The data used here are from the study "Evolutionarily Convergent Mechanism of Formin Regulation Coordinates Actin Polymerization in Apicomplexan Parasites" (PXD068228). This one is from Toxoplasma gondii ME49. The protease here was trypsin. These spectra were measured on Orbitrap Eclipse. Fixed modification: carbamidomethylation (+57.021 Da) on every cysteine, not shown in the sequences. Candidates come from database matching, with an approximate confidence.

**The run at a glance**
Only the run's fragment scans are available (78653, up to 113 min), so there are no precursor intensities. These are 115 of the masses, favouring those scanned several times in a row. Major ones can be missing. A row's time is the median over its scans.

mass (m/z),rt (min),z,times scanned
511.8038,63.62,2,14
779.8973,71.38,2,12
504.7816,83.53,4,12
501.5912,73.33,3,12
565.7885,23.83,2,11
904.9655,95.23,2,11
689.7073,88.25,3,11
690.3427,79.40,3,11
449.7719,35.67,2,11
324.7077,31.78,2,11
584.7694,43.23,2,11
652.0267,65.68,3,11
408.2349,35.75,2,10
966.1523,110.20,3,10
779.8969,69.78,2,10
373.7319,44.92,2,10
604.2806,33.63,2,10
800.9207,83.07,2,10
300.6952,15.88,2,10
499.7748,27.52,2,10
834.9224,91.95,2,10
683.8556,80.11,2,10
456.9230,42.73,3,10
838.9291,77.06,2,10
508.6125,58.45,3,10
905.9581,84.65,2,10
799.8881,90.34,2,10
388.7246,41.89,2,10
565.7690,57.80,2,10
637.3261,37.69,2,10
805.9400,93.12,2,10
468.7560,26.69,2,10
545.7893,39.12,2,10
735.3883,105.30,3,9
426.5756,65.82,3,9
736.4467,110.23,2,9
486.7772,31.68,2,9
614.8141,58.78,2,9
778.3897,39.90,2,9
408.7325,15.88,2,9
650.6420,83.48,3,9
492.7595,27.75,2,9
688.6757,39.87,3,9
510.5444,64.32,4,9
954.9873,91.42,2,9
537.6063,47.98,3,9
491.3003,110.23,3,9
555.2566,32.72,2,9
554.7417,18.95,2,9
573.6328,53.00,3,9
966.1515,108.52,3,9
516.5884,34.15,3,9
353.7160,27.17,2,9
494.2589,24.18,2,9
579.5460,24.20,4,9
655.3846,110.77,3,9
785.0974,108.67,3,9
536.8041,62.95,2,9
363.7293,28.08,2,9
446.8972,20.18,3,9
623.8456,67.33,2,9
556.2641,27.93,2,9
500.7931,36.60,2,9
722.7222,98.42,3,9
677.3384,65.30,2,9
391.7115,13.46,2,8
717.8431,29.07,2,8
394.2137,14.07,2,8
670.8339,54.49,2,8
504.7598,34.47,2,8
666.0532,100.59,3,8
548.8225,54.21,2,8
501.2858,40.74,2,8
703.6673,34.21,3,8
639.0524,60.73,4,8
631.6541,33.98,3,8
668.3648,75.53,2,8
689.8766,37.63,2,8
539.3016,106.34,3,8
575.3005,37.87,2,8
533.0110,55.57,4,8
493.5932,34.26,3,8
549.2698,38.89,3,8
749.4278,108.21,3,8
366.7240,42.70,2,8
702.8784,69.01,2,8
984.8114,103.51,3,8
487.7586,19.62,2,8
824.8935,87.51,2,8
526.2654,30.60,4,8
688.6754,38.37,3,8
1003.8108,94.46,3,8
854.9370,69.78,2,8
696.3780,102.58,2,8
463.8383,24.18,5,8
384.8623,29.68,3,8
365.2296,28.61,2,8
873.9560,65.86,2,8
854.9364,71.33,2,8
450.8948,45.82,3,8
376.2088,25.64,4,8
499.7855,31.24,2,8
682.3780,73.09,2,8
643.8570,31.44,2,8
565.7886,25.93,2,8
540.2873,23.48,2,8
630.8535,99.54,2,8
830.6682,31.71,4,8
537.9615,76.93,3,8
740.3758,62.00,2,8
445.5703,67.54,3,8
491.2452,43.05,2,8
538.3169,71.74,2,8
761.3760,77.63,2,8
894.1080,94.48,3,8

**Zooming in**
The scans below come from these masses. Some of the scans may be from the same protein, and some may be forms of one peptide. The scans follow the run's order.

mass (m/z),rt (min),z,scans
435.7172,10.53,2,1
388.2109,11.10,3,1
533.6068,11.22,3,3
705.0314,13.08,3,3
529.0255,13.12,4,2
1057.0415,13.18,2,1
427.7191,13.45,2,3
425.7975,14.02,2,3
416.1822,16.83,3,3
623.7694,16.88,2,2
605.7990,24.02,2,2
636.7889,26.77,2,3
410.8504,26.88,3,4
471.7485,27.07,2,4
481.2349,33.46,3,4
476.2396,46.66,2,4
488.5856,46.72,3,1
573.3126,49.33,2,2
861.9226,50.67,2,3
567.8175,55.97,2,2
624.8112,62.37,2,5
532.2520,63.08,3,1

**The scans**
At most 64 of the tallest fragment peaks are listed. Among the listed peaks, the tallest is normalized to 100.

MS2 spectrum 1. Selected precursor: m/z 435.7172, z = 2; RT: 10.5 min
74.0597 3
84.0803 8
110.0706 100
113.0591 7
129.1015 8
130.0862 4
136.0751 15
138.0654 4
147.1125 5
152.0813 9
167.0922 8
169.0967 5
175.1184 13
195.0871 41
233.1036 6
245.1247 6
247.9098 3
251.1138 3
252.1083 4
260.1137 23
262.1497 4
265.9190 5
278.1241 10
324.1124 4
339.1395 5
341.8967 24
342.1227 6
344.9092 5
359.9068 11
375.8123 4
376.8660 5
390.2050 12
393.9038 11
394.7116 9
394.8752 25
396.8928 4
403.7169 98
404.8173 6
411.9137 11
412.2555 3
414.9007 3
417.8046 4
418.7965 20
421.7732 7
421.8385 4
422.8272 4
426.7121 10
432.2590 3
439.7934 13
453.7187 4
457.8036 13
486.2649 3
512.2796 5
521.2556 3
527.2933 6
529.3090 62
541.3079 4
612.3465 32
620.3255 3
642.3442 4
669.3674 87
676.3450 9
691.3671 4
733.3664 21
Fragment ions: 175.12 y1 +R, 262.15 y2 +S, 432.26 y4 +AV, 529.31 y5 +P, 676.35 y6 +M(+15.99), 733.37 y7 +G, 195.09 b2 +HG, 342.12 b3 +M(+15.99), 245.12 y2-NH3, 512.28 y5-NH3, 612.35 y6-CH4SO, 669.37 y7-CH4SO, 278.12 b3-CH4SO, 324.11 b3-H2O, 167.09 a2, 403.72 prec-CH4SO^2+, 426.71 prec-H2O^2+, 110.07 imm H
Candidates:
  HGM(+15.99)PAVSR, 0.99
Source protein: Ribosomal protein RPL21 (RPL21, A0A125YMU0)

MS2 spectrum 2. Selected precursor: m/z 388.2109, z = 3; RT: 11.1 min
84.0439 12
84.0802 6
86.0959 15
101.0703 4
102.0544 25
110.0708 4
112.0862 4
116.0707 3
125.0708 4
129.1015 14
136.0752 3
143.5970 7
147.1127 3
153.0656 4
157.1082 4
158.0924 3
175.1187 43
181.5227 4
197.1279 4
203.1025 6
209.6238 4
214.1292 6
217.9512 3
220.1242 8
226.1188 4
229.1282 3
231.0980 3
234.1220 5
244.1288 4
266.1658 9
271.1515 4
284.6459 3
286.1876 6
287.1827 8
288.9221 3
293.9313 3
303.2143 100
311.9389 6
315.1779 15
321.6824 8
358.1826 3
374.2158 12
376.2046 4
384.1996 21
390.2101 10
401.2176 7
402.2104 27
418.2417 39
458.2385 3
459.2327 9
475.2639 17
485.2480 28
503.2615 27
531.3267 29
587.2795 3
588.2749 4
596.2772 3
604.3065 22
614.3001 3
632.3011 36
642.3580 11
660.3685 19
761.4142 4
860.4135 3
Fragment ions: 175.12 y1 +R, 303.21 y2 +K, 418.24 y3 +D, 209.62 y3^2+, 531.33 y4 +L, 266.17 y4^2+, 660.37 y5 +E, 761.41 y6 +T, 214.13 b2 +RG, 315.18 b3 +T, 158.09 b3^2+, 402.21 b4 +S, 503.26 b5 +T, 632.30 b6 +E, 860.41 b8 +LD, 157.11 y1-H2O, 286.19 y2-NH3, 143.60 y2-NH3^2+, 401.22 y3-NH3, 642.36 y5-H2O, 321.68 y5-H2O^2+, 384.20 b4-H2O, 485.25 b5-H2O, 287.18 a3, 374.22 a4, 475.26 a5, 604.31 a6, 203.10 int(TE-CO), 231.10 int(TE), 244.13 int(DK), 84.04 imm E-H2O, 84.08 imm K-NH3, 86.10 imm L/I, 102.05 imm E, 112.09 imm R-NH3
Candidates:
  RGTSTELDKR, 0.99
Source protein: Micronemal protein 1 (MIC1, O00834)

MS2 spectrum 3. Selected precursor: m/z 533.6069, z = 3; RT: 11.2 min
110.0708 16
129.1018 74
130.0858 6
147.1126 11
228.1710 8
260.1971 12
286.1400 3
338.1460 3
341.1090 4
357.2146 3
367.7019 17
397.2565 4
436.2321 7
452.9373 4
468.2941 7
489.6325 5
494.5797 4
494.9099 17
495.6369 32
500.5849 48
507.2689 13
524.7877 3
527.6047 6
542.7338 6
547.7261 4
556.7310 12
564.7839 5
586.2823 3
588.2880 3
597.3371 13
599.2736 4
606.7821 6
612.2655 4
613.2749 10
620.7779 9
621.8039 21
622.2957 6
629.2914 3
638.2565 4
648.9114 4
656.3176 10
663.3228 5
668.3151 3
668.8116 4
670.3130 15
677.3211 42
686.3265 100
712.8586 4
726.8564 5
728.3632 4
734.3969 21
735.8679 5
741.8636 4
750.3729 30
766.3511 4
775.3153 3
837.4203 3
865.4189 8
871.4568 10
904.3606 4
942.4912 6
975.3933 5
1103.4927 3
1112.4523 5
Fragment ions: 147.11 y1 +K, 260.20 y2 +L, 397.26 y3 +H, 468.29 y4 +A, 597.34 y5 +E, 734.40 y6 +H, 367.70 y6^2+, 871.46 y7 +H, 436.23 y7^2+, 942.49 y8 +A, 507.27 y9^2+ +A, 564.78 y10^2+ +D, 621.80 y11^2+ +N, 686.33 y12^2+ +E, 750.37 y13^2+ +K, 500.58 y13^3+, 228.17 b2 +VK, 357.21 b3 +E, 586.28 b5 +ND, 728.36 b7 +AA, 865.42 b8 +H, 670.31 b12^2+, 726.86 b13^2+ +L, 129.10 y1-H2O, 130.09 y1-NH3, 677.32 y12-H2O^2+, 741.86 y13-NH3^2+, 837.42 a8, 527.60 prec-H2O^3+, 338.15 int(HEA), 110.07 imm H
Candidates:
  VKENDAAHHEAHLK, 0.99
Source protein: Ribosomal protein RPL21 (RPL21, A0A125YMU0)

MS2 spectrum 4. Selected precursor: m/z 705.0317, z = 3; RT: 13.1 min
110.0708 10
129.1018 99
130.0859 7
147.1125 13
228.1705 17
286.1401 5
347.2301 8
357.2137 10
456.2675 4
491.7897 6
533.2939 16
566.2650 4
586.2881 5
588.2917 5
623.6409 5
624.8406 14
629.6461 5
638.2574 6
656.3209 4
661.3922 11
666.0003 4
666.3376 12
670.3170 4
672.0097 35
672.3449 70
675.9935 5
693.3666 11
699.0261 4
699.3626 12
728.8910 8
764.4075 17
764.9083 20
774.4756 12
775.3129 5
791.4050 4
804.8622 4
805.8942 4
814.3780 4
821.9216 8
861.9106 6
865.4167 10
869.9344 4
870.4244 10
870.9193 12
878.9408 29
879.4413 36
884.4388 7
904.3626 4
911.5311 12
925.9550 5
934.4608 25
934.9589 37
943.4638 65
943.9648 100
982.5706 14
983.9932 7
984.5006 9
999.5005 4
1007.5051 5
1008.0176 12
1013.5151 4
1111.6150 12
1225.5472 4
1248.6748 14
Relative to scan 3, the neutral mass is about 514.27 Da heavier. Shared peaks include that scan's b2, b3, b5, b8, b12^2+ and y1. Shifted by that mass, divided by the ion's charge: that scan's b13^2+ to 983.99 (b18^2+ here), y2 to 774.48 (y7 here), y3 to 911.53 (y8 here), y4 to 982.57 (y9 here), y5 to 1111.62 (y10 here).
Fragment ions: 147.11 y1 +K, 347.23 y3 +SI, 533.29 y5 +GE, 661.39 y6 +K, 774.48 y7 +L, 911.53 y8 +H, 456.27 y8^2+, 982.57 y9 +A, 491.79 y9^2+, 1111.62 y10 +E, 1248.67 y11 +H, 624.84 y11^2+, 693.37 y12^2+ +H, 728.89 y13^2+ +A, 764.41 y14^2+ +A, 821.92 y15^2+ +D, 878.94 y16^2+ +N, 943.46 y17^2+ +E, 1007.51 y18^2+ +K, 672.01 y18^3+, 228.17 b2 +VK, 357.21 b3 +E, 586.29 b5 +ND, 865.42 b8 +AAH, 566.27 b10^2+ +HE, 670.32 b12^2+ +AH, 983.99 b18^2+, 129.10 y1-H2O, 130.09 y1-NH3, 869.93 y16-H2O^2+, 870.42 y16-NH3^2+, 934.46 y17-H2O^2+, 934.96 y17-NH3^2+, 699.03 prec-H2O^3+, 699.36 prec-NH3^3+, 110.07 imm H, 672.34 y18^3+ isotope, 764.91 y14^2+ isotope, 870.92 y16-NH3^2+ isotope, 879.44 y16^2+ isotope, 943.96 y17^2+ isotope, 984.50 b18^2+ isotope
Candidates:
  VKENDAAHHEAHLKGESIK, 0.99
Source protein: Ribosomal protein RPL21 (RPL21, A0A125YMU0)

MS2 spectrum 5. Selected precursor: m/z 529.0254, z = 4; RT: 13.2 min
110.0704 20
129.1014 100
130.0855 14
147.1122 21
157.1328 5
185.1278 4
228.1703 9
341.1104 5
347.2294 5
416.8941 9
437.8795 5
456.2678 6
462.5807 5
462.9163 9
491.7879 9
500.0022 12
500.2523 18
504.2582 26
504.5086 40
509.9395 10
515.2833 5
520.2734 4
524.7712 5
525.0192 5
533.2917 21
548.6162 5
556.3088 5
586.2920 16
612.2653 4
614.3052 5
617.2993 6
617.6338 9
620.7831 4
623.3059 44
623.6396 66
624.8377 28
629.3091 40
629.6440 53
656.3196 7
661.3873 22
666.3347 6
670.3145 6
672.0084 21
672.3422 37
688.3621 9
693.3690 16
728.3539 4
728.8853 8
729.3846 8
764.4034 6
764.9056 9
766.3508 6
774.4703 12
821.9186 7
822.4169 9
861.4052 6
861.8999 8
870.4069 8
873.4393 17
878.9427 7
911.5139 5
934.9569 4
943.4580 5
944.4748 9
Same neutral mass as scan 4, at another charge and at about the same time. The peaks in common include that scan's y11^2+, y12^2+, y13^2+, y14^2+, y15^2+, y16^2+, y17^2+ and y18^3+.
Fragment ions: 147.11 y1 +K, 347.23 y3 +SI, 533.29 y5 +GE, 661.39 y6 +K, 774.47 y7 +L, 456.27 y8^2+ +H, 491.79 y9^2+ +A, 556.31 y10^2+ +E, 624.84 y11^2+ +H, 416.89 y11^3+, 693.37 y12^2+ +H, 462.58 y12^3+, 728.89 y13^2+ +A, 764.40 y14^2+ +A, 509.94 y14^3+, 821.92 y15^2+ +D, 878.94 y16^2+ +N, 943.46 y17^2+ +E, 629.31 y17^3+, 672.01 y18^3+ +K, 504.26 y18^4+, 228.17 b2 +VK, 728.35 b7, 670.31 b12^2+, 129.10 y1-H2O, 130.09 y1-NH3, 515.28 y5-H2O, 524.77 prec-NH3^4+, 110.07 imm H, 504.51 y18^4+ isotope, 525.02 prec-NH3^4+ isotope, 629.64 y17^3+ isotope, 672.34 y18^3+ isotope, 729.38 y13^2+ isotope, 764.91 y14^2+ isotope, 822.42 y15^2+ isotope
Candidates:
  VKENDAAHHEAHLKGESIK, 0.99
Source protein: Ribosomal protein RPL21 (RPL21, A0A125YMU0)

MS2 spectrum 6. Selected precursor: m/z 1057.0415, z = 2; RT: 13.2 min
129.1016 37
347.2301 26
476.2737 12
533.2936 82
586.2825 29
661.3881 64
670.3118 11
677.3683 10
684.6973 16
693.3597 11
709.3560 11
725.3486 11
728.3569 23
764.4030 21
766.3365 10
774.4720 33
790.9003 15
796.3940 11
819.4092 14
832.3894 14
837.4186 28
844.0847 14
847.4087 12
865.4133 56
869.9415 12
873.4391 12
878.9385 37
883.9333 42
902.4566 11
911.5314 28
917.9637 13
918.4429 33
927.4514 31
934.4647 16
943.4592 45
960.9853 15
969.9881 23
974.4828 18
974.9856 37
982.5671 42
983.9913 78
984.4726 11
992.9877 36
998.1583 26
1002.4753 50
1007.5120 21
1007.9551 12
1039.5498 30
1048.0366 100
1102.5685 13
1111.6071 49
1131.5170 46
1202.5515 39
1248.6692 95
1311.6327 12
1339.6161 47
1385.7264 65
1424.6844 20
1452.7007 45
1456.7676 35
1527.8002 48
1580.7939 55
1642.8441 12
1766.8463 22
Same neutral mass as scan 5, at another charge and at about the same time. Shared peaks include scan 5's y3, y5, y6, y7, y12^2+, y14^2+, y16^2+ and y17^2+.
Fragment ions: 347.23 y3 +SIK, 476.27 y4 +E, 533.29 y5 +G, 661.39 y6 +K, 774.47 y7 +L, 911.53 y8 +H, 982.57 y9 +A, 1111.61 y10 +E, 1248.67 y11 +H, 1385.73 y12 +H, 693.36 y12^2+, 1456.77 y13 +A, 1527.80 y14 +A, 764.40 y14^2+, 1642.84 y15 +D, 878.94 y16^2+ +N, 943.46 y17^2+ +E, 1007.51 y18^2+ +K, 586.28 b5, 728.36 b7 +AA, 865.41 b8 +H, 1002.48 b9 +H, 1131.52 b10 +E, 1202.55 b11 +A, 1339.62 b12 +H, 670.31 b12^2+, 1452.70 b13 +L, 1580.79 b14 +K, 790.90 b14^2+, 819.41 b15^2+ +G, 1766.85 b16 +E, 883.93 b16^2+, 927.45 b17^2+ +S, 983.99 b18^2+ +I, 129.10 y1-H2O, 869.94 y16-H2O^2+, 934.46 y17-H2O^2+, 847.41 b8-H2O, 984.47 b9-H2O, 918.44 b17-H2O^2+, 974.99 b18-H2O^2+, 837.42 a8, 974.48 a9, 1048.04 prec-H2O^2+
Candidates:
  VKENDAAHHEAHLKGESIK, 0.99
Source protein: Ribosomal protein RPL21 (RPL21, A0A125YMU0)

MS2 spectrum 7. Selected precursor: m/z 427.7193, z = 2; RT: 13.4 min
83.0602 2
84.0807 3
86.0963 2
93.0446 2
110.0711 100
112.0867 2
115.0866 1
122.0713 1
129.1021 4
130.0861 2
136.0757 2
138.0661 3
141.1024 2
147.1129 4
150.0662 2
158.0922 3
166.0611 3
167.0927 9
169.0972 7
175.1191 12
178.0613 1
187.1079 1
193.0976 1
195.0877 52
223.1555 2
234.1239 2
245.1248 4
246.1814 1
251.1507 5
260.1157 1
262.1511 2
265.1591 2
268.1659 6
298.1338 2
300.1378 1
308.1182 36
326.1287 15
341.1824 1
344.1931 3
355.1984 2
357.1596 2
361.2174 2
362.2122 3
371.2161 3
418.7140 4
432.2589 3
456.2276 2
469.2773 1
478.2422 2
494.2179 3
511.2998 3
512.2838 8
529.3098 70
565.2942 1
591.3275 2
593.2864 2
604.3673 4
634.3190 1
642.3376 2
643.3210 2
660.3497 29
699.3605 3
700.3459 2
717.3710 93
Relative to scan 1, this peptide measures about 16.00 Da lighter. Shared peaks include that scan's b2, y1, y2, y4 and y5. Shifted by that mass: scan 1's b3 to 326.13, y6 to 660.35, y7 to 717.37.
Fragment ions: 175.12 y1 +R, 262.15 y2 +S, 361.22 y3 +V, 432.26 y4 +A, 529.31 y5 +P, 265.16 y5^2+, 660.35 y6 +M, 717.37 y7 +G, 195.09 b2 +HG, 326.13 b3 +M, 494.22 b5 +PA, 593.29 b6 +V, 158.09 y1-NH3, 245.12 y2-NH3, 344.19 y3-NH3, 511.30 y5-H2O, 512.28 y5-NH3, 642.34 y6-H2O, 643.32 y6-NH3, 699.36 y7-H2O, 700.35 y7-NH3, 308.12 b3-H2O, 167.09 a2, 298.13 a3, 565.29 a6, 418.71 prec-H2O^2+, 141.10 int(PA-CO), 169.10 int(PA), 187.11 int(VS), 268.17 int(PAV), 300.14 int(MPA), 355.20 int(PAVS), 357.16 int(GMPA), 110.07 imm H, 112.09 imm R-NH3
Candidates:
  HGMPAVSR, 0.99
Source protein: Ribosomal protein RPL21 (RPL21, A0A125YMU0)

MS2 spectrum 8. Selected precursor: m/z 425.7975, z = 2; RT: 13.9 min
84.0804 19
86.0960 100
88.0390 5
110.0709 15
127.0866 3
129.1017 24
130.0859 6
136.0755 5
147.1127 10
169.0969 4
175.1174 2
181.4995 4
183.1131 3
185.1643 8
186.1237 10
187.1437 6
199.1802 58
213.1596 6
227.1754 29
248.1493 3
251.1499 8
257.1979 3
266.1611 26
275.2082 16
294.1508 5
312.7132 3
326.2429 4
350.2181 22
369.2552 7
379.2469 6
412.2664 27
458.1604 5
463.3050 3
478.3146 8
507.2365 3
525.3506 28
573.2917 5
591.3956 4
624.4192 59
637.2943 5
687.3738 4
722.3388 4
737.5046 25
Fragment ions: 147.11 y1 +K, 275.21 y2 +K, 412.27 y3 +H, 525.35 y4 +I, 624.42 y5 +V, 312.71 y5^2+, 737.50 y6 +L, 369.26 y6^2+, 227.18 b2 +LL, 326.24 b3 +V, 129.10 y1-H2O, 130.09 y1-NH3, 257.20 y2-H2O, 199.18 a2, 185.16 int(LV-CO), 213.16 int(LV), 251.15 int(IH), 266.16 int(HK), 350.22 int(VIH), 379.25 int(IHK), 463.31 int(LVIH), 478.31 int(VIHK), 84.08 imm K-NH3, 86.10 imm L/I, 110.07 imm H
Candidates:
  LLVIHKK, 0.90
Source protein: Ribosomal protein RPL21 (RPL21, A0A125YMU0)

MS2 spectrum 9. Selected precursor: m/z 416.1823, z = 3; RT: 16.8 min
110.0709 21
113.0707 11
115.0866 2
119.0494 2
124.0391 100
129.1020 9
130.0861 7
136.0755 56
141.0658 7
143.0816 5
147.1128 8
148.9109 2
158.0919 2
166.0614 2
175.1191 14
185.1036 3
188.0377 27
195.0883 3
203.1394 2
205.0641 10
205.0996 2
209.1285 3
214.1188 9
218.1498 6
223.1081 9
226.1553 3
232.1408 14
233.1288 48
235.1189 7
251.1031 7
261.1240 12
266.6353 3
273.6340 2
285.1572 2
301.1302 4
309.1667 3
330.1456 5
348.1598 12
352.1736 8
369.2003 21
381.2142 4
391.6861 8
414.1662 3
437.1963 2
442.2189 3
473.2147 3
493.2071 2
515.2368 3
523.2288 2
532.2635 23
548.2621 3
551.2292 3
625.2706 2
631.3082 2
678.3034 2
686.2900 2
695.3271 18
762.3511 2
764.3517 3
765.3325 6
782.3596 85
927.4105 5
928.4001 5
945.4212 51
Fragment ions: 175.12 y1 +R, 232.14 y2 +G, 369.20 y3 +H, 185.10 y3^2+, 532.26 y4 +Y, 266.64 y4^2+, 695.33 y5 +Y, 782.36 y6 +S, 391.69 y6^2+, 945.42 y7 +Y, 473.21 y7^2+, 205.06 b2 +GM(+15.99), 158.09 y1-NH3, 352.17 y3-NH3, 515.24 y4-NH3, 678.30 y5-NH3, 764.35 y6-H2O, 765.33 y6-NH3, 927.41 y7-H2O, 928.40 y7-NH3, 141.07 b2-CH4SO, 195.09 int(HG), 223.11 int(YS-CO), 233.13 int(PY-CO), 251.10 int(YS), 261.12 int(PY), 301.13 int(YH), 414.17 int(YSY), 551.23 int(SYYH), 110.07 imm H, 136.08 imm Y
Candidates:
  GM(+15.99)PYSYYHGR, 0.99
Source protein: Ribosomal protein RPL21 (RPL21, A0A125YMU0)

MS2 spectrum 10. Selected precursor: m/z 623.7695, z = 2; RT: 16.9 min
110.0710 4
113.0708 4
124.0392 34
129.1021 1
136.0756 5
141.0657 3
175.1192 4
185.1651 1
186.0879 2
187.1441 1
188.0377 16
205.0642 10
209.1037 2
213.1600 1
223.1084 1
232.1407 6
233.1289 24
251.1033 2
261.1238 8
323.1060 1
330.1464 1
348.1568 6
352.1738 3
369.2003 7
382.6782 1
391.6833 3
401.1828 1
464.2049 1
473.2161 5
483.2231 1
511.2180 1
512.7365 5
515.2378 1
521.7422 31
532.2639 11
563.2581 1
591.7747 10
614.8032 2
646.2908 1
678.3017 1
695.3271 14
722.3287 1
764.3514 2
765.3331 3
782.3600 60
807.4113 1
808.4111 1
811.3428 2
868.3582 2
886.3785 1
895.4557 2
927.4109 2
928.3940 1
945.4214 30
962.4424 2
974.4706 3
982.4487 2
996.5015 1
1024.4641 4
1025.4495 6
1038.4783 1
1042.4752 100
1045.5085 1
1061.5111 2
The same neutral mass as scan 9, at another charge and at about the same time. The peaks in common include that scan's y2, y3, y4, y5, y6, y6^2+, y7 and y7^2+.
Fragment ions: 175.12 y1 +R, 232.14 y2 +G, 369.20 y3 +H, 532.26 y4 +Y, 695.33 y5 +Y, 782.36 y6 +S, 391.68 y6^2+, 945.42 y7 +Y, 473.22 y7^2+, 1042.48 y8 +P, 521.74 y8^2+, 205.06 b2 +GM(+15.99), 352.17 y3-NH3, 515.24 y4-NH3, 678.30 y5-NH3, 764.35 y6-H2O, 765.33 y6-NH3, 382.68 y6-H2O^2+, 927.41 y7-H2O, 928.39 y7-NH3, 464.20 y7-H2O^2+, 1024.46 y8-H2O, 1025.45 y8-NH3, 512.74 y8-H2O^2+, 141.07 b2-CH4SO, 401.18 b4-CH4SO, 591.77 prec-CH4SO^2+, 223.11 int(YS-CO), 233.13 int(PY-CO), 251.10 int(YS), 261.12 int(PY), 330.15 int(PYS-H2O), 348.16 int(PYS), 511.22 int(PYSY), 811.34 int(PYSYYH), 110.07 imm H, 136.08 imm Y
Candidates:
  GM(+15.99)PYSYYHGR, 0.99
Source protein: Ribosomal protein RPL21 (RPL21, A0A125YMU0)

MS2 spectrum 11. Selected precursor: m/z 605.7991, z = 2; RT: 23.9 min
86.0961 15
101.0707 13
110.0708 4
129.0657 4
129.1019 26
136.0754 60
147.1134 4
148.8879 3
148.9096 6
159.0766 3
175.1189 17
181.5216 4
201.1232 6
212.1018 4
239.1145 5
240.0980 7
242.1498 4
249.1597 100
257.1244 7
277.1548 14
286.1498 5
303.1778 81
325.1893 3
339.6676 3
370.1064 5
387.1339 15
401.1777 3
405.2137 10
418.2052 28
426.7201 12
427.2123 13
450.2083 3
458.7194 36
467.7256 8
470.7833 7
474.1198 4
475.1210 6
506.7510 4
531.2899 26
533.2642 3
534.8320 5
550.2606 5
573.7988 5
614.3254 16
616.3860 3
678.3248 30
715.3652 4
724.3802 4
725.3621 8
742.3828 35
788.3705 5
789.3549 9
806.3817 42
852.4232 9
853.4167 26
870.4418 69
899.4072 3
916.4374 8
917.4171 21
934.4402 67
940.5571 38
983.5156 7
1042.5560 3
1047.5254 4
Fragment ions: 175.12 y1 +R, 303.18 y2 +Q, 418.21 y3 +D, 531.29 y4 +L, 678.32 y5 +M(+15.99), 339.67 y5^2+, 806.38 y6 +Q, 934.44 y7 +Q, 467.73 y7^2+, 1047.53 y8 +I, 277.15 b2 +YI, 405.21 b3 +Q, 286.15 y2-NH3, 401.18 y3-NH3, 614.33 y5-CH4SO, 742.38 y6-CH4SO, 788.37 y6-H2O, 789.35 y6-NH3, 870.44 y7-CH4SO, 916.44 y7-H2O, 917.42 y7-NH3, 458.72 y7-H2O^2+, 249.16 a2, 573.80 prec-CH4SO^2+, 242.15 int(IQ), 257.12 int(QQ), 86.10 imm L/I, 101.07 imm Q, 136.08 imm Y
Candidates:
  YIQQM(+15.99)LDQR, 0.99
Source protein: Micronemal protein 1 (MIC1, O00834)

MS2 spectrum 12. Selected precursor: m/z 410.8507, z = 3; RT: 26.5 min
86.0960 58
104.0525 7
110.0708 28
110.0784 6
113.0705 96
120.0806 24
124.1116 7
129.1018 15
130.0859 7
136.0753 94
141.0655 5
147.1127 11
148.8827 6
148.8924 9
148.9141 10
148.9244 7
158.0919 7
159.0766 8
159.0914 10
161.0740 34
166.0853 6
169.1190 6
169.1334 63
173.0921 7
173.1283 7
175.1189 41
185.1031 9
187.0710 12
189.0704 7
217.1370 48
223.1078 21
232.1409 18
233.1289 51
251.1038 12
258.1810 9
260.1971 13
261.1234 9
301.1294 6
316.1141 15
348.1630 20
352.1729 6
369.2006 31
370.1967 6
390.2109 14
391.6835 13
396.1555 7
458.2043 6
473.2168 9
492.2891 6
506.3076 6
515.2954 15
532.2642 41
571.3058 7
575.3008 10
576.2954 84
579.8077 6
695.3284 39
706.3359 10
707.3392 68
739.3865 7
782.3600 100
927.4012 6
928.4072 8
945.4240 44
Relative to scan 10, the neutral mass is about 15.99 Da lighter. The peaks in common include scan 10's y2, y3, y4, y5, y6, y6^2+, y7 and y7^2+. Shifted by that mass: that scan's b2 to 189.07.
Fragment ions: 175.12 y1 +R, 232.14 y2 +G, 369.20 y3 +H, 185.10 y3^2+, 532.26 y4 +Y, 695.33 y5 +Y, 782.36 y6 +S, 391.68 y6^2+, 945.42 y7 +Y, 473.22 y7^2+, 348.16 y8^3+ +P, 189.07 b2 +GM, 158.09 y1-NH3, 352.17 y3-NH3, 161.07 a2, 223.11 int(YS-CO), 233.13 int(PY-CO), 251.10 int(YS), 261.12 int(PY), 301.13 int(YH), 104.05 imm M, 110.07 imm H, 136.08 imm Y
Candidates:
  GMPYSYYHGR, 0.99
Source protein: Ribosomal protein RPL21 (RPL21, A0A125YMU0)

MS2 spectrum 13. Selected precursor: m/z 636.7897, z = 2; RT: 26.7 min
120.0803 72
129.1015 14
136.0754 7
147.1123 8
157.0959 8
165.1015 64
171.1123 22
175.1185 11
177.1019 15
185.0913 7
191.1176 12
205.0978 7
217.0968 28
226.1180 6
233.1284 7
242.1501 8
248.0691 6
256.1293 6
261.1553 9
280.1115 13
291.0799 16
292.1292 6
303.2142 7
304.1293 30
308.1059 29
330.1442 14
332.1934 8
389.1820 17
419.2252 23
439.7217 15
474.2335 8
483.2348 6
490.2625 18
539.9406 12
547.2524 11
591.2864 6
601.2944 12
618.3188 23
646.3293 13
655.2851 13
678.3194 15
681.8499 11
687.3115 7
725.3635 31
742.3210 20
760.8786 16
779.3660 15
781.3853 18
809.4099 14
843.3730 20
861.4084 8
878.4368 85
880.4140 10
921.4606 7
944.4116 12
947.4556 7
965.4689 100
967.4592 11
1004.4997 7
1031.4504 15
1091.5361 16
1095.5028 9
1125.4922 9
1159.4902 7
Fragment ions: 147.11 y1 +K, 261.16 y2 +N, 332.19 y3 +A, 419.23 y4 +S, 490.26 y5 +A, 618.32 y6 +Q, 781.39 y7 +Y, 878.44 y8 +P, 439.72 y8^2+, 965.47 y9 +S, 483.23 y9^2+, 1125.49 y10 +C, 308.11 b2 +FC, 129.10 y1-H2O, 601.29 y6-NH3, 861.41 y8-NH3, 947.46 y9-H2O, 474.23 y9-H2O^2+, 280.11 a2, 157.10 int(SP-CO), 185.09 int(SP), 248.07 int(CS), 292.13 int(YQ), 389.18 int(PYQ), 547.25 int(PYQAS), 120.08 imm F, 136.08 imm Y
Candidates:
  FCSPYQASANK, 0.99
Source protein: Micronemal protein 1 (MIC1, O00834)

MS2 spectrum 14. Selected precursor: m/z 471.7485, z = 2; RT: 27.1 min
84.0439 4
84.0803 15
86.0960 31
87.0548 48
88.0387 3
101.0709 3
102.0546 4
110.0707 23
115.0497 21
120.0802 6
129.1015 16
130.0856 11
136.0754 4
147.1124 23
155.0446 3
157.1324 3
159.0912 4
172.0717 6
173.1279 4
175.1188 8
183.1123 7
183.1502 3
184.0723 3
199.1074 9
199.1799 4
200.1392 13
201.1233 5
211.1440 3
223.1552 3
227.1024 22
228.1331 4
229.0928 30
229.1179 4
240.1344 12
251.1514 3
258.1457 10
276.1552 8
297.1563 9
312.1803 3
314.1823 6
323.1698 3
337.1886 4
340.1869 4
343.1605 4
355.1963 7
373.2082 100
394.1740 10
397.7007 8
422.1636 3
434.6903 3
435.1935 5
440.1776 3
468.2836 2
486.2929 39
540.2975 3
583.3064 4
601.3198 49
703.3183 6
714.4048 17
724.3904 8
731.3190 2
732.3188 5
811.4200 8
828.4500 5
Fragment ions: 147.11 y1 +K, 276.16 y2 +E, 373.21 y3 +P, 486.29 y4 +L, 601.32 y5 +D, 714.40 y6 +I, 828.45 y7 +N, 115.05 b2 +GG, 229.09 b3 +N, 129.10 y1-H2O, 130.09 y1-NH3, 258.15 y2-H2O, 355.20 y3-H2O, 468.28 y4-H2O, 583.31 y5-H2O, 811.42 y7-NH3, 440.18 b5-NH3, 87.05 a2, 172.07 int(GN), 183.15 int(LP-CO), 199.11 int(PE-CO), 200.14 int(NI-CO), 201.12 int(ID-CO), 211.14 int(LP), 227.10 int(PE), 228.13 int(NI), 229.12 int(ID), 340.19 int(LPE), 343.16 int(NID), 84.04 imm E-H2O, 84.08 imm K-NH3, 86.10 imm L/I, 88.04 imm D, 102.05 imm E
Candidates:
  GGNIDLPEK, 0.99
Source protein: Micronemal protein 1 (MIC1, O00834)

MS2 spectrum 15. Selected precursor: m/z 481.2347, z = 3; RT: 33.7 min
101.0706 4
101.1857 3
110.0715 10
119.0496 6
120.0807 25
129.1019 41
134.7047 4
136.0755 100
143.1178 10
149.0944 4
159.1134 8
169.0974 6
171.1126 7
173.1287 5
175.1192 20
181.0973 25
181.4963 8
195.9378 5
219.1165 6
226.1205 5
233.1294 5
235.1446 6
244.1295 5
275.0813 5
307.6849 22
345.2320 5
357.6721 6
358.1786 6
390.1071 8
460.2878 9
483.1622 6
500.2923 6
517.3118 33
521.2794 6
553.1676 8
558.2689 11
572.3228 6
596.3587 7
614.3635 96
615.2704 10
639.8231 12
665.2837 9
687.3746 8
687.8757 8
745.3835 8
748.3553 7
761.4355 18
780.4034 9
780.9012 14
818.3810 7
Fragment ions: 175.12 y1 +R, 460.29 y4 +TIA, 517.31 y5 +G, 614.36 y6 +P, 307.68 y6^2+, 761.44 y7 +F, 639.82 y11^2+, 553.17 b4, 500.29 y5-NH3, 596.36 y6-H2O, 244.13 int(DK), 275.08 int(CN), 390.11 int(CND), 120.08 imm F, 136.08 imm Y
Candidates:
  YCNDKFPGTIAR, 0.99
Source protein: Micronemal protein 1 (MIC1, O00834)

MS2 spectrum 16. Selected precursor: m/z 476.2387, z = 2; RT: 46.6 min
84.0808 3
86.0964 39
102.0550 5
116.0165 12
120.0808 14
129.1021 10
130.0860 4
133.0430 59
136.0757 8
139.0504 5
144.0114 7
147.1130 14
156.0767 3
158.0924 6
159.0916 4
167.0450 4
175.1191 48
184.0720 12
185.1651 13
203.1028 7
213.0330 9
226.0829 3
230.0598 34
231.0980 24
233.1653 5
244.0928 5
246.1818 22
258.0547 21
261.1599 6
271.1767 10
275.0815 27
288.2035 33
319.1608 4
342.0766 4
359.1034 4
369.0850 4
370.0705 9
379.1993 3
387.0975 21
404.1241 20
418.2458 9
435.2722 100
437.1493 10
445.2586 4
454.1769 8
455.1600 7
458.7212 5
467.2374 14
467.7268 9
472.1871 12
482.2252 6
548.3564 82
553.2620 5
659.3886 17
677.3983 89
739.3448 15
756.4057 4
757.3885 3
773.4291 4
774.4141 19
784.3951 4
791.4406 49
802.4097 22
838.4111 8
Fragment ions: 175.12 y1 +R, 288.20 y2 +L, 435.27 y3 +F, 548.36 y4 +L, 677.40 y5 +E, 791.44 y6 +N, 275.08 b2 +CN, 404.12 b3 +E, 158.09 y1-NH3, 271.18 y2-NH3, 418.25 y3-NH3, 659.39 y5-H2O, 773.43 y6-H2O, 774.41 y6-NH3, 258.05 b2-NH3, 387.10 b3-NH3, 133.04 a1, 467.24 prec-H2O^2+, 467.73 prec-NH3^2+, 226.08 int(NE-H2O), 233.17 int(LF-CO), 244.09 int(NE), 261.16 int(LF), 86.10 imm L/I, 102.06 imm E, 120.08 imm F
Candidates:
  CNELFLR, 0.99
Source protein: Ribosomal protein RPL21 (RPL21, A0A125YMU0)

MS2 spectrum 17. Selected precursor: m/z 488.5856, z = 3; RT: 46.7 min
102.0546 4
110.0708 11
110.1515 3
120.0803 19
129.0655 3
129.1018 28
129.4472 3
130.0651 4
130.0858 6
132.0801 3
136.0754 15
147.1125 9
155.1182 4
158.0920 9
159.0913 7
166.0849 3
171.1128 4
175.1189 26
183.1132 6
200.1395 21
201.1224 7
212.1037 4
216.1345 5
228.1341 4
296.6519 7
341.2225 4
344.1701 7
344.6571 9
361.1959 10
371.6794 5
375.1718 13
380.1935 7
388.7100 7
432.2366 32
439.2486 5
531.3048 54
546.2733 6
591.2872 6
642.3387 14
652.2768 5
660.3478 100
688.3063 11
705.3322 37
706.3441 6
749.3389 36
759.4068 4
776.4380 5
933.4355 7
Fragment ions: 175.12 y1 +R, 361.20 y2 +W, 432.24 y3 +A, 531.30 y4 +V, 660.35 y5 +E, 759.41 y6 +V, 216.13 b2 +SK, 591.29 b6, 705.33 b7 +N, 933.44 b9 +VE, 158.09 y1-NH3, 344.17 y2-NH3, 642.34 y5-H2O, 688.31 b7-NH3, 344.66 b7-NH3^2+, 171.11 int(VA), 102.05 imm E, 120.08 imm F, 159.09 imm W
Candidates:
  SKGFGNNVEVAWR, 0.99
Source protein: Micronemal protein 1 (MIC1, O00834)

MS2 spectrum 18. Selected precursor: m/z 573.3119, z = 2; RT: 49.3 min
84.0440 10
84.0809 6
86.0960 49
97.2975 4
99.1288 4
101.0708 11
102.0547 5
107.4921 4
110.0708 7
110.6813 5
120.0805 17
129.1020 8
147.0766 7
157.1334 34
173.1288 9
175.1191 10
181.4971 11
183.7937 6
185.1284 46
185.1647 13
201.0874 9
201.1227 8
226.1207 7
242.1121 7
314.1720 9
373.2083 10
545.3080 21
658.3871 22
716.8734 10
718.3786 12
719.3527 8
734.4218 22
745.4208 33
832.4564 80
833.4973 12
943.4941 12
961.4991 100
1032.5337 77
Fragment ions: 175.12 y1 +R, 745.42 y6, 832.46 y7 +S, 961.50 y8 +E, 1032.53 y9 +A, 185.13 b2 +LA, 314.17 b3 +E, 943.49 y8-H2O, 157.13 a2, 173.13 int(SL-CO), 201.09 int(AE), 201.12 int(SL), 84.04 imm E-H2O, 86.10 imm L/I, 101.07 imm Q, 102.05 imm E
Candidates:
  LAESLESLQR, 0.99
Source protein: GCC2 and GCC3 domain-containing protein (TGME49_253930, S8FAE5)

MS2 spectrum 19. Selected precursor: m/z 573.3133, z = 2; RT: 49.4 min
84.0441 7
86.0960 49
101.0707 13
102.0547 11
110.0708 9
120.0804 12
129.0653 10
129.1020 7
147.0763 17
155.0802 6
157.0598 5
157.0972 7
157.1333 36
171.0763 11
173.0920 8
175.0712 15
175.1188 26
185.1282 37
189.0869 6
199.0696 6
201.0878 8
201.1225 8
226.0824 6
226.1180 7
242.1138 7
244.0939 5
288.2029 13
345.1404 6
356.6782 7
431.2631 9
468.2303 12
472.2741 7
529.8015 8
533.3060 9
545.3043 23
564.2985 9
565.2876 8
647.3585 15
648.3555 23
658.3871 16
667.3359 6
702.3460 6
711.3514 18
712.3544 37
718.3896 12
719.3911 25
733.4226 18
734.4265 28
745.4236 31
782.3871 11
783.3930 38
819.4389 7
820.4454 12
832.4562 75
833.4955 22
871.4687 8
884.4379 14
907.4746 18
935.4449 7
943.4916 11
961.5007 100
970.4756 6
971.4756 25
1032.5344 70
The same precursor as scan 18 and at about the same time. The peaks in common include that scan's b2, y1, y6, y7, y8 and y9.
Fragment ions: 175.12 y1 +R, 745.42 y6, 832.46 y7 +S, 961.50 y8 +E, 1032.53 y9 +A, 185.13 b2 +LA, 943.49 y8-H2O, 712.35 b7-H2O, 157.13 a2, 173.09 int(AE-CO), 201.09 int(AE), 201.12 int(SL), 84.04 imm E-H2O, 86.10 imm L/I, 101.07 imm Q, 102.05 imm E
Candidates:
  LAESLESLQR, 0.98
Source protein: GCC2 and GCC3 domain-containing protein (TGME49_253930, S8FAE5)

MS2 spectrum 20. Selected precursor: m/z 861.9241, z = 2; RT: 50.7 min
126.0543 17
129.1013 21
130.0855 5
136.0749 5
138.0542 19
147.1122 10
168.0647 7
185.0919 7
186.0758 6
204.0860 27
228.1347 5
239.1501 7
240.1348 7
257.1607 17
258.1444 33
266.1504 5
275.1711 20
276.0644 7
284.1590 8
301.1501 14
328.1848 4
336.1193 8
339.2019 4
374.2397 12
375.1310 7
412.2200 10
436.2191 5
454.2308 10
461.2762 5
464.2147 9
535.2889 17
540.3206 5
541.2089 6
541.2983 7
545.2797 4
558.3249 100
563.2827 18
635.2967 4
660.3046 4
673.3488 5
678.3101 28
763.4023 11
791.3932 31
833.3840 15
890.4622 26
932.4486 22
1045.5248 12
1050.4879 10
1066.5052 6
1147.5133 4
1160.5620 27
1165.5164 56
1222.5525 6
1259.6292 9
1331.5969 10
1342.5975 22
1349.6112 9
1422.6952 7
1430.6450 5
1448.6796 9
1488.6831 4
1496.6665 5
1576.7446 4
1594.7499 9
Fragment ions: 147.11 y1 +K, 275.17 y2 +Q, 374.24 y3 +V, 461.28 y4 +S, 558.32 y5 +P, 673.35 y6 +D, 833.38 y7 +C, 932.45 y8 +V, 1045.52 y9 +I, 1160.56 y10 +D, 1259.63 y11 +V, 1422.70 y12 +Y, 1594.75 y14 +GD, 301.15 b3 +KGD, 464.21 b4 +Y, 563.28 b5 +V, 678.31 b6 +D, 791.39 b7 +I, 890.46 b8 +V, 1050.49 b9 +C, 1165.52 b10 +D, 1349.61 b12 +PS, 1448.68 b13 +V, 1576.74 b14 +Q, 129.10 y1-H2O, 130.09 y1-NH3, 257.16 y2-H2O, 258.14 y2-NH3, 540.32 y5-H2O, 541.30 y5-NH3, 545.28 b5-H2O, 660.30 b6-H2O, 1147.51 b10-H2O, 1331.60 b12-H2O, 1430.65 b13-H2O, 436.22 a4, 535.29 a5, 763.40 a7, 185.09 int(PS), 228.13 int(VQ), 266.15 int(PSV-H2O), 276.06 int(CD), 284.16 int(PSV), 328.18 int(VDI), 336.12 int(GDY), 375.13 int(VCD), 412.22 int(PSVQ), 136.07 imm Y
Candidates:
  KGDYVDIVCDPSVQK, 0.99
Source protein: Ribosomal protein RPL21 (RPL21, A0A125YMU0)

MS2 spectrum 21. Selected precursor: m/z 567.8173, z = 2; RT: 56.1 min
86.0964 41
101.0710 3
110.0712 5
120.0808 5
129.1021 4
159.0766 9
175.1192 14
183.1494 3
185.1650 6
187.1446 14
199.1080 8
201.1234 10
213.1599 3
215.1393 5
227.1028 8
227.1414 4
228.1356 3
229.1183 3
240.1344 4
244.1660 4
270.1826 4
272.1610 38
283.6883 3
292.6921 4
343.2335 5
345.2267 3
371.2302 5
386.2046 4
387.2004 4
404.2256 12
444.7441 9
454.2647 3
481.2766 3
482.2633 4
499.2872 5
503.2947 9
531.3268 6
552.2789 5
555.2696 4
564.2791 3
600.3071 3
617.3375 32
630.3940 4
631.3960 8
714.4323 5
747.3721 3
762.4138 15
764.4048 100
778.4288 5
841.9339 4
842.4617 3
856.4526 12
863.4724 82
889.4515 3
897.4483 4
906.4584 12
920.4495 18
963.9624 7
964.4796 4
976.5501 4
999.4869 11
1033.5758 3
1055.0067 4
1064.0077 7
Fragment ions: 175.12 y1 +R, 404.23 y3 +TQ, 503.29 y4 +V, 617.34 y5 +N, 764.40 y6 +F, 863.47 y7 +V, 976.55 y8 +I, 1033.58 y9 +G, 159.08 b2 +TG, 272.16 b3 +I, 371.23 b4 +V, 387.20 y3-NH3, 600.31 y5-NH3, 747.37 y6-NH3, 244.17 a3, 343.23 a4, 185.17 int(IV-CO), 201.12 int(VT), 213.16 int(IV), 270.18 int(GIV), 86.10 imm L/I, 101.07 imm Q, 120.08 imm F
Candidates:
  TGIVFNVTQR, 0.99
Source protein: Ribosomal protein RPL21 (RPL21, A0A125YMU0)
Probable second peptide in the scan: QKEIIPEADESVRPQHSEPLTFER (5+, m/z 567.89): 386.20 b3, 499.29 b4, 552.28 y4, 762.41 y6

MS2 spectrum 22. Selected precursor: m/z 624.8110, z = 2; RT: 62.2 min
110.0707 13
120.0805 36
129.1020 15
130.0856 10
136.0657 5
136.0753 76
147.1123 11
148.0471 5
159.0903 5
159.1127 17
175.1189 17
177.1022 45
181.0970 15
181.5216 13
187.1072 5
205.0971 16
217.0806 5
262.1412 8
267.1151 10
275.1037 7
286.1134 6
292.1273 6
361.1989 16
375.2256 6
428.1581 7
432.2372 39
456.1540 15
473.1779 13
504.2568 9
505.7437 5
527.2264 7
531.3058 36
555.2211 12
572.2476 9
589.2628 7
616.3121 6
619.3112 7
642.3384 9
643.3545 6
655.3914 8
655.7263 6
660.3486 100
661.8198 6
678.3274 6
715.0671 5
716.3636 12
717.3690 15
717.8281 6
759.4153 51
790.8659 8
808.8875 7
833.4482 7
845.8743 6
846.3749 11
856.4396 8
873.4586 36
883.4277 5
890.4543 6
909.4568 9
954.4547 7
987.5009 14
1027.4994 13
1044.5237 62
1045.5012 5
Compared with scan 17, this peptide measures about 215.13 Da lighter. Shared peaks include scan 17's y1, y2, y3, y4, y5 and y6.
Fragment ions: 175.12 y1 +R, 361.20 y2 +W, 432.24 y3 +A, 531.31 y4 +V, 660.35 y5 +E, 759.42 y6 +V, 873.46 y7 +N, 987.50 y8 +N, 1044.52 y9 +G, 205.10 b2 +GF, 642.34 y5-H2O, 856.44 y7-NH3, 1027.50 y9-NH3, 473.18 b5-NH3, 572.25 b6-NH3, 177.10 a2, 286.11 int(GNN), 120.08 imm F, 159.09 imm W
Candidates:
  GFGNNVEVAWR, 0.99
Source protein: Micronemal protein 1 (MIC1, O00834)

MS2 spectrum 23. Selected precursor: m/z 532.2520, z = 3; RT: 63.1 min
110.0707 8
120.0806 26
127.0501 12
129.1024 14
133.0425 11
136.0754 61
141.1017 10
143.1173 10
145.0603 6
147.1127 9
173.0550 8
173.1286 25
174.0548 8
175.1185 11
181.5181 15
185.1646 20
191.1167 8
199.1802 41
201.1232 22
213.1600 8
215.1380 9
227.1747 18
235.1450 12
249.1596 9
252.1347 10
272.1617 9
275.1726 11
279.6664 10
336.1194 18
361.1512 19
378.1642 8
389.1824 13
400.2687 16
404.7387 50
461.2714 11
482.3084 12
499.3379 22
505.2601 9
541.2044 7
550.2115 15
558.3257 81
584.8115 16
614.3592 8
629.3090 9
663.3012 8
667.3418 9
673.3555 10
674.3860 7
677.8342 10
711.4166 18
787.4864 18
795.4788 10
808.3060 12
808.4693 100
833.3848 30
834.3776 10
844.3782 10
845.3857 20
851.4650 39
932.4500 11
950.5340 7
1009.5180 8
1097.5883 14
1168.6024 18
Against scan 20, the neutral mass is about 128.10 Da lighter. Shared peaks include that scan's y1, y2, y4, y5, y6, y7 and y8. Shifted by that mass: scan 20's b3 to 173.06 (b2 here), b4 to 336.12 (b3 here), b6 to 550.21 (b5 here), b7 to 663.30 (b6 here).
Fragment ions: 147.11 y1 +K, 275.17 y2 +Q, 461.27 y4 +SV, 558.33 y5 +P, 279.67 y5^2+, 673.36 y6 +D, 833.38 y7 +C, 932.45 y8 +V, 173.06 b2 +GD, 336.12 b3 +Y, 550.21 b5 +VD, 663.30 b6 +I, 129.10 y1-H2O, 145.06 a2, 378.16 int(DYV), 133.04 imm C(cam), 136.08 imm Y
Candidates:
  GDYVDIVCDPSVQK, 0.99
Source protein: Ribosomal protein RPL21 (RPL21, A0A125YMU0)

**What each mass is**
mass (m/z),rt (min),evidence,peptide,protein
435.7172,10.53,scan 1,HGM(+15.99)PAVSR,RPL21
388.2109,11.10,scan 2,RGTSTELDKR,MIC1
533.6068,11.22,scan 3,VKENDAAHHEAHLK,RPL21
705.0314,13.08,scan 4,VKENDAAHHEAHLKGESIK,RPL21
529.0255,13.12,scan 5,VKENDAAHHEAHLKGESIK,RPL21
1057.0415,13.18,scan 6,VKENDAAHHEAHLKGESIK,RPL21
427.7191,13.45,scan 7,HGMPAVSR,RPL21
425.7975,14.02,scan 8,LLVIHKK,RPL21
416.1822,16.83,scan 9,GM(+15.99)PYSYYHGR,RPL21
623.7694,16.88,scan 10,GM(+15.99)PYSYYHGR,RPL21
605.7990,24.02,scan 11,YIQQM(+15.99)LDQR,MIC1
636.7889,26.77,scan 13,FCSPYQASANK,MIC1
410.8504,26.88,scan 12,GMPYSYYHGR,RPL21
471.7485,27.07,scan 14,GGNIDLPEK,MIC1
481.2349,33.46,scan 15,YCNDKFPGTIAR,MIC1
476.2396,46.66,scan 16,CNELFLR,RPL21
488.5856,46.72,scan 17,SKGFGNNVEVAWR,MIC1
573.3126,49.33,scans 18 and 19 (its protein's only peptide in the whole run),LAESLESLQR,GCC2 and GCC3 domain-containing protein (S8FAE5) (rests on one peptide)
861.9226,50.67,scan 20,KGDYVDIVCDPSVQK,RPL21
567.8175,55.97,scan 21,TGIVFNVTQR,RPL21
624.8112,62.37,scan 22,GFGNNVEVAWR,MIC1
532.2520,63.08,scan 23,GDYVDIVCDPSVQK,RPL21

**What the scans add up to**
- Scans 1, 3, 4, 5, 6, 7, 8, 9, 10, 12, 16, 20, 21 and 23: 9 peptides of Ribosomal protein RPL21 (RPL21, A0A125YMU0). These scans cover residues 22-70, 101-107 and 109-127 of its 157 residues.
- Scans 2, 11, 13, 14, 15, 17 and 22: 7 peptides of Micronemal protein 1 (MIC1, O00834). These scans cover residues 36-44, 142-164, 166-178, 208-217 and 303-311 of its 456 residues.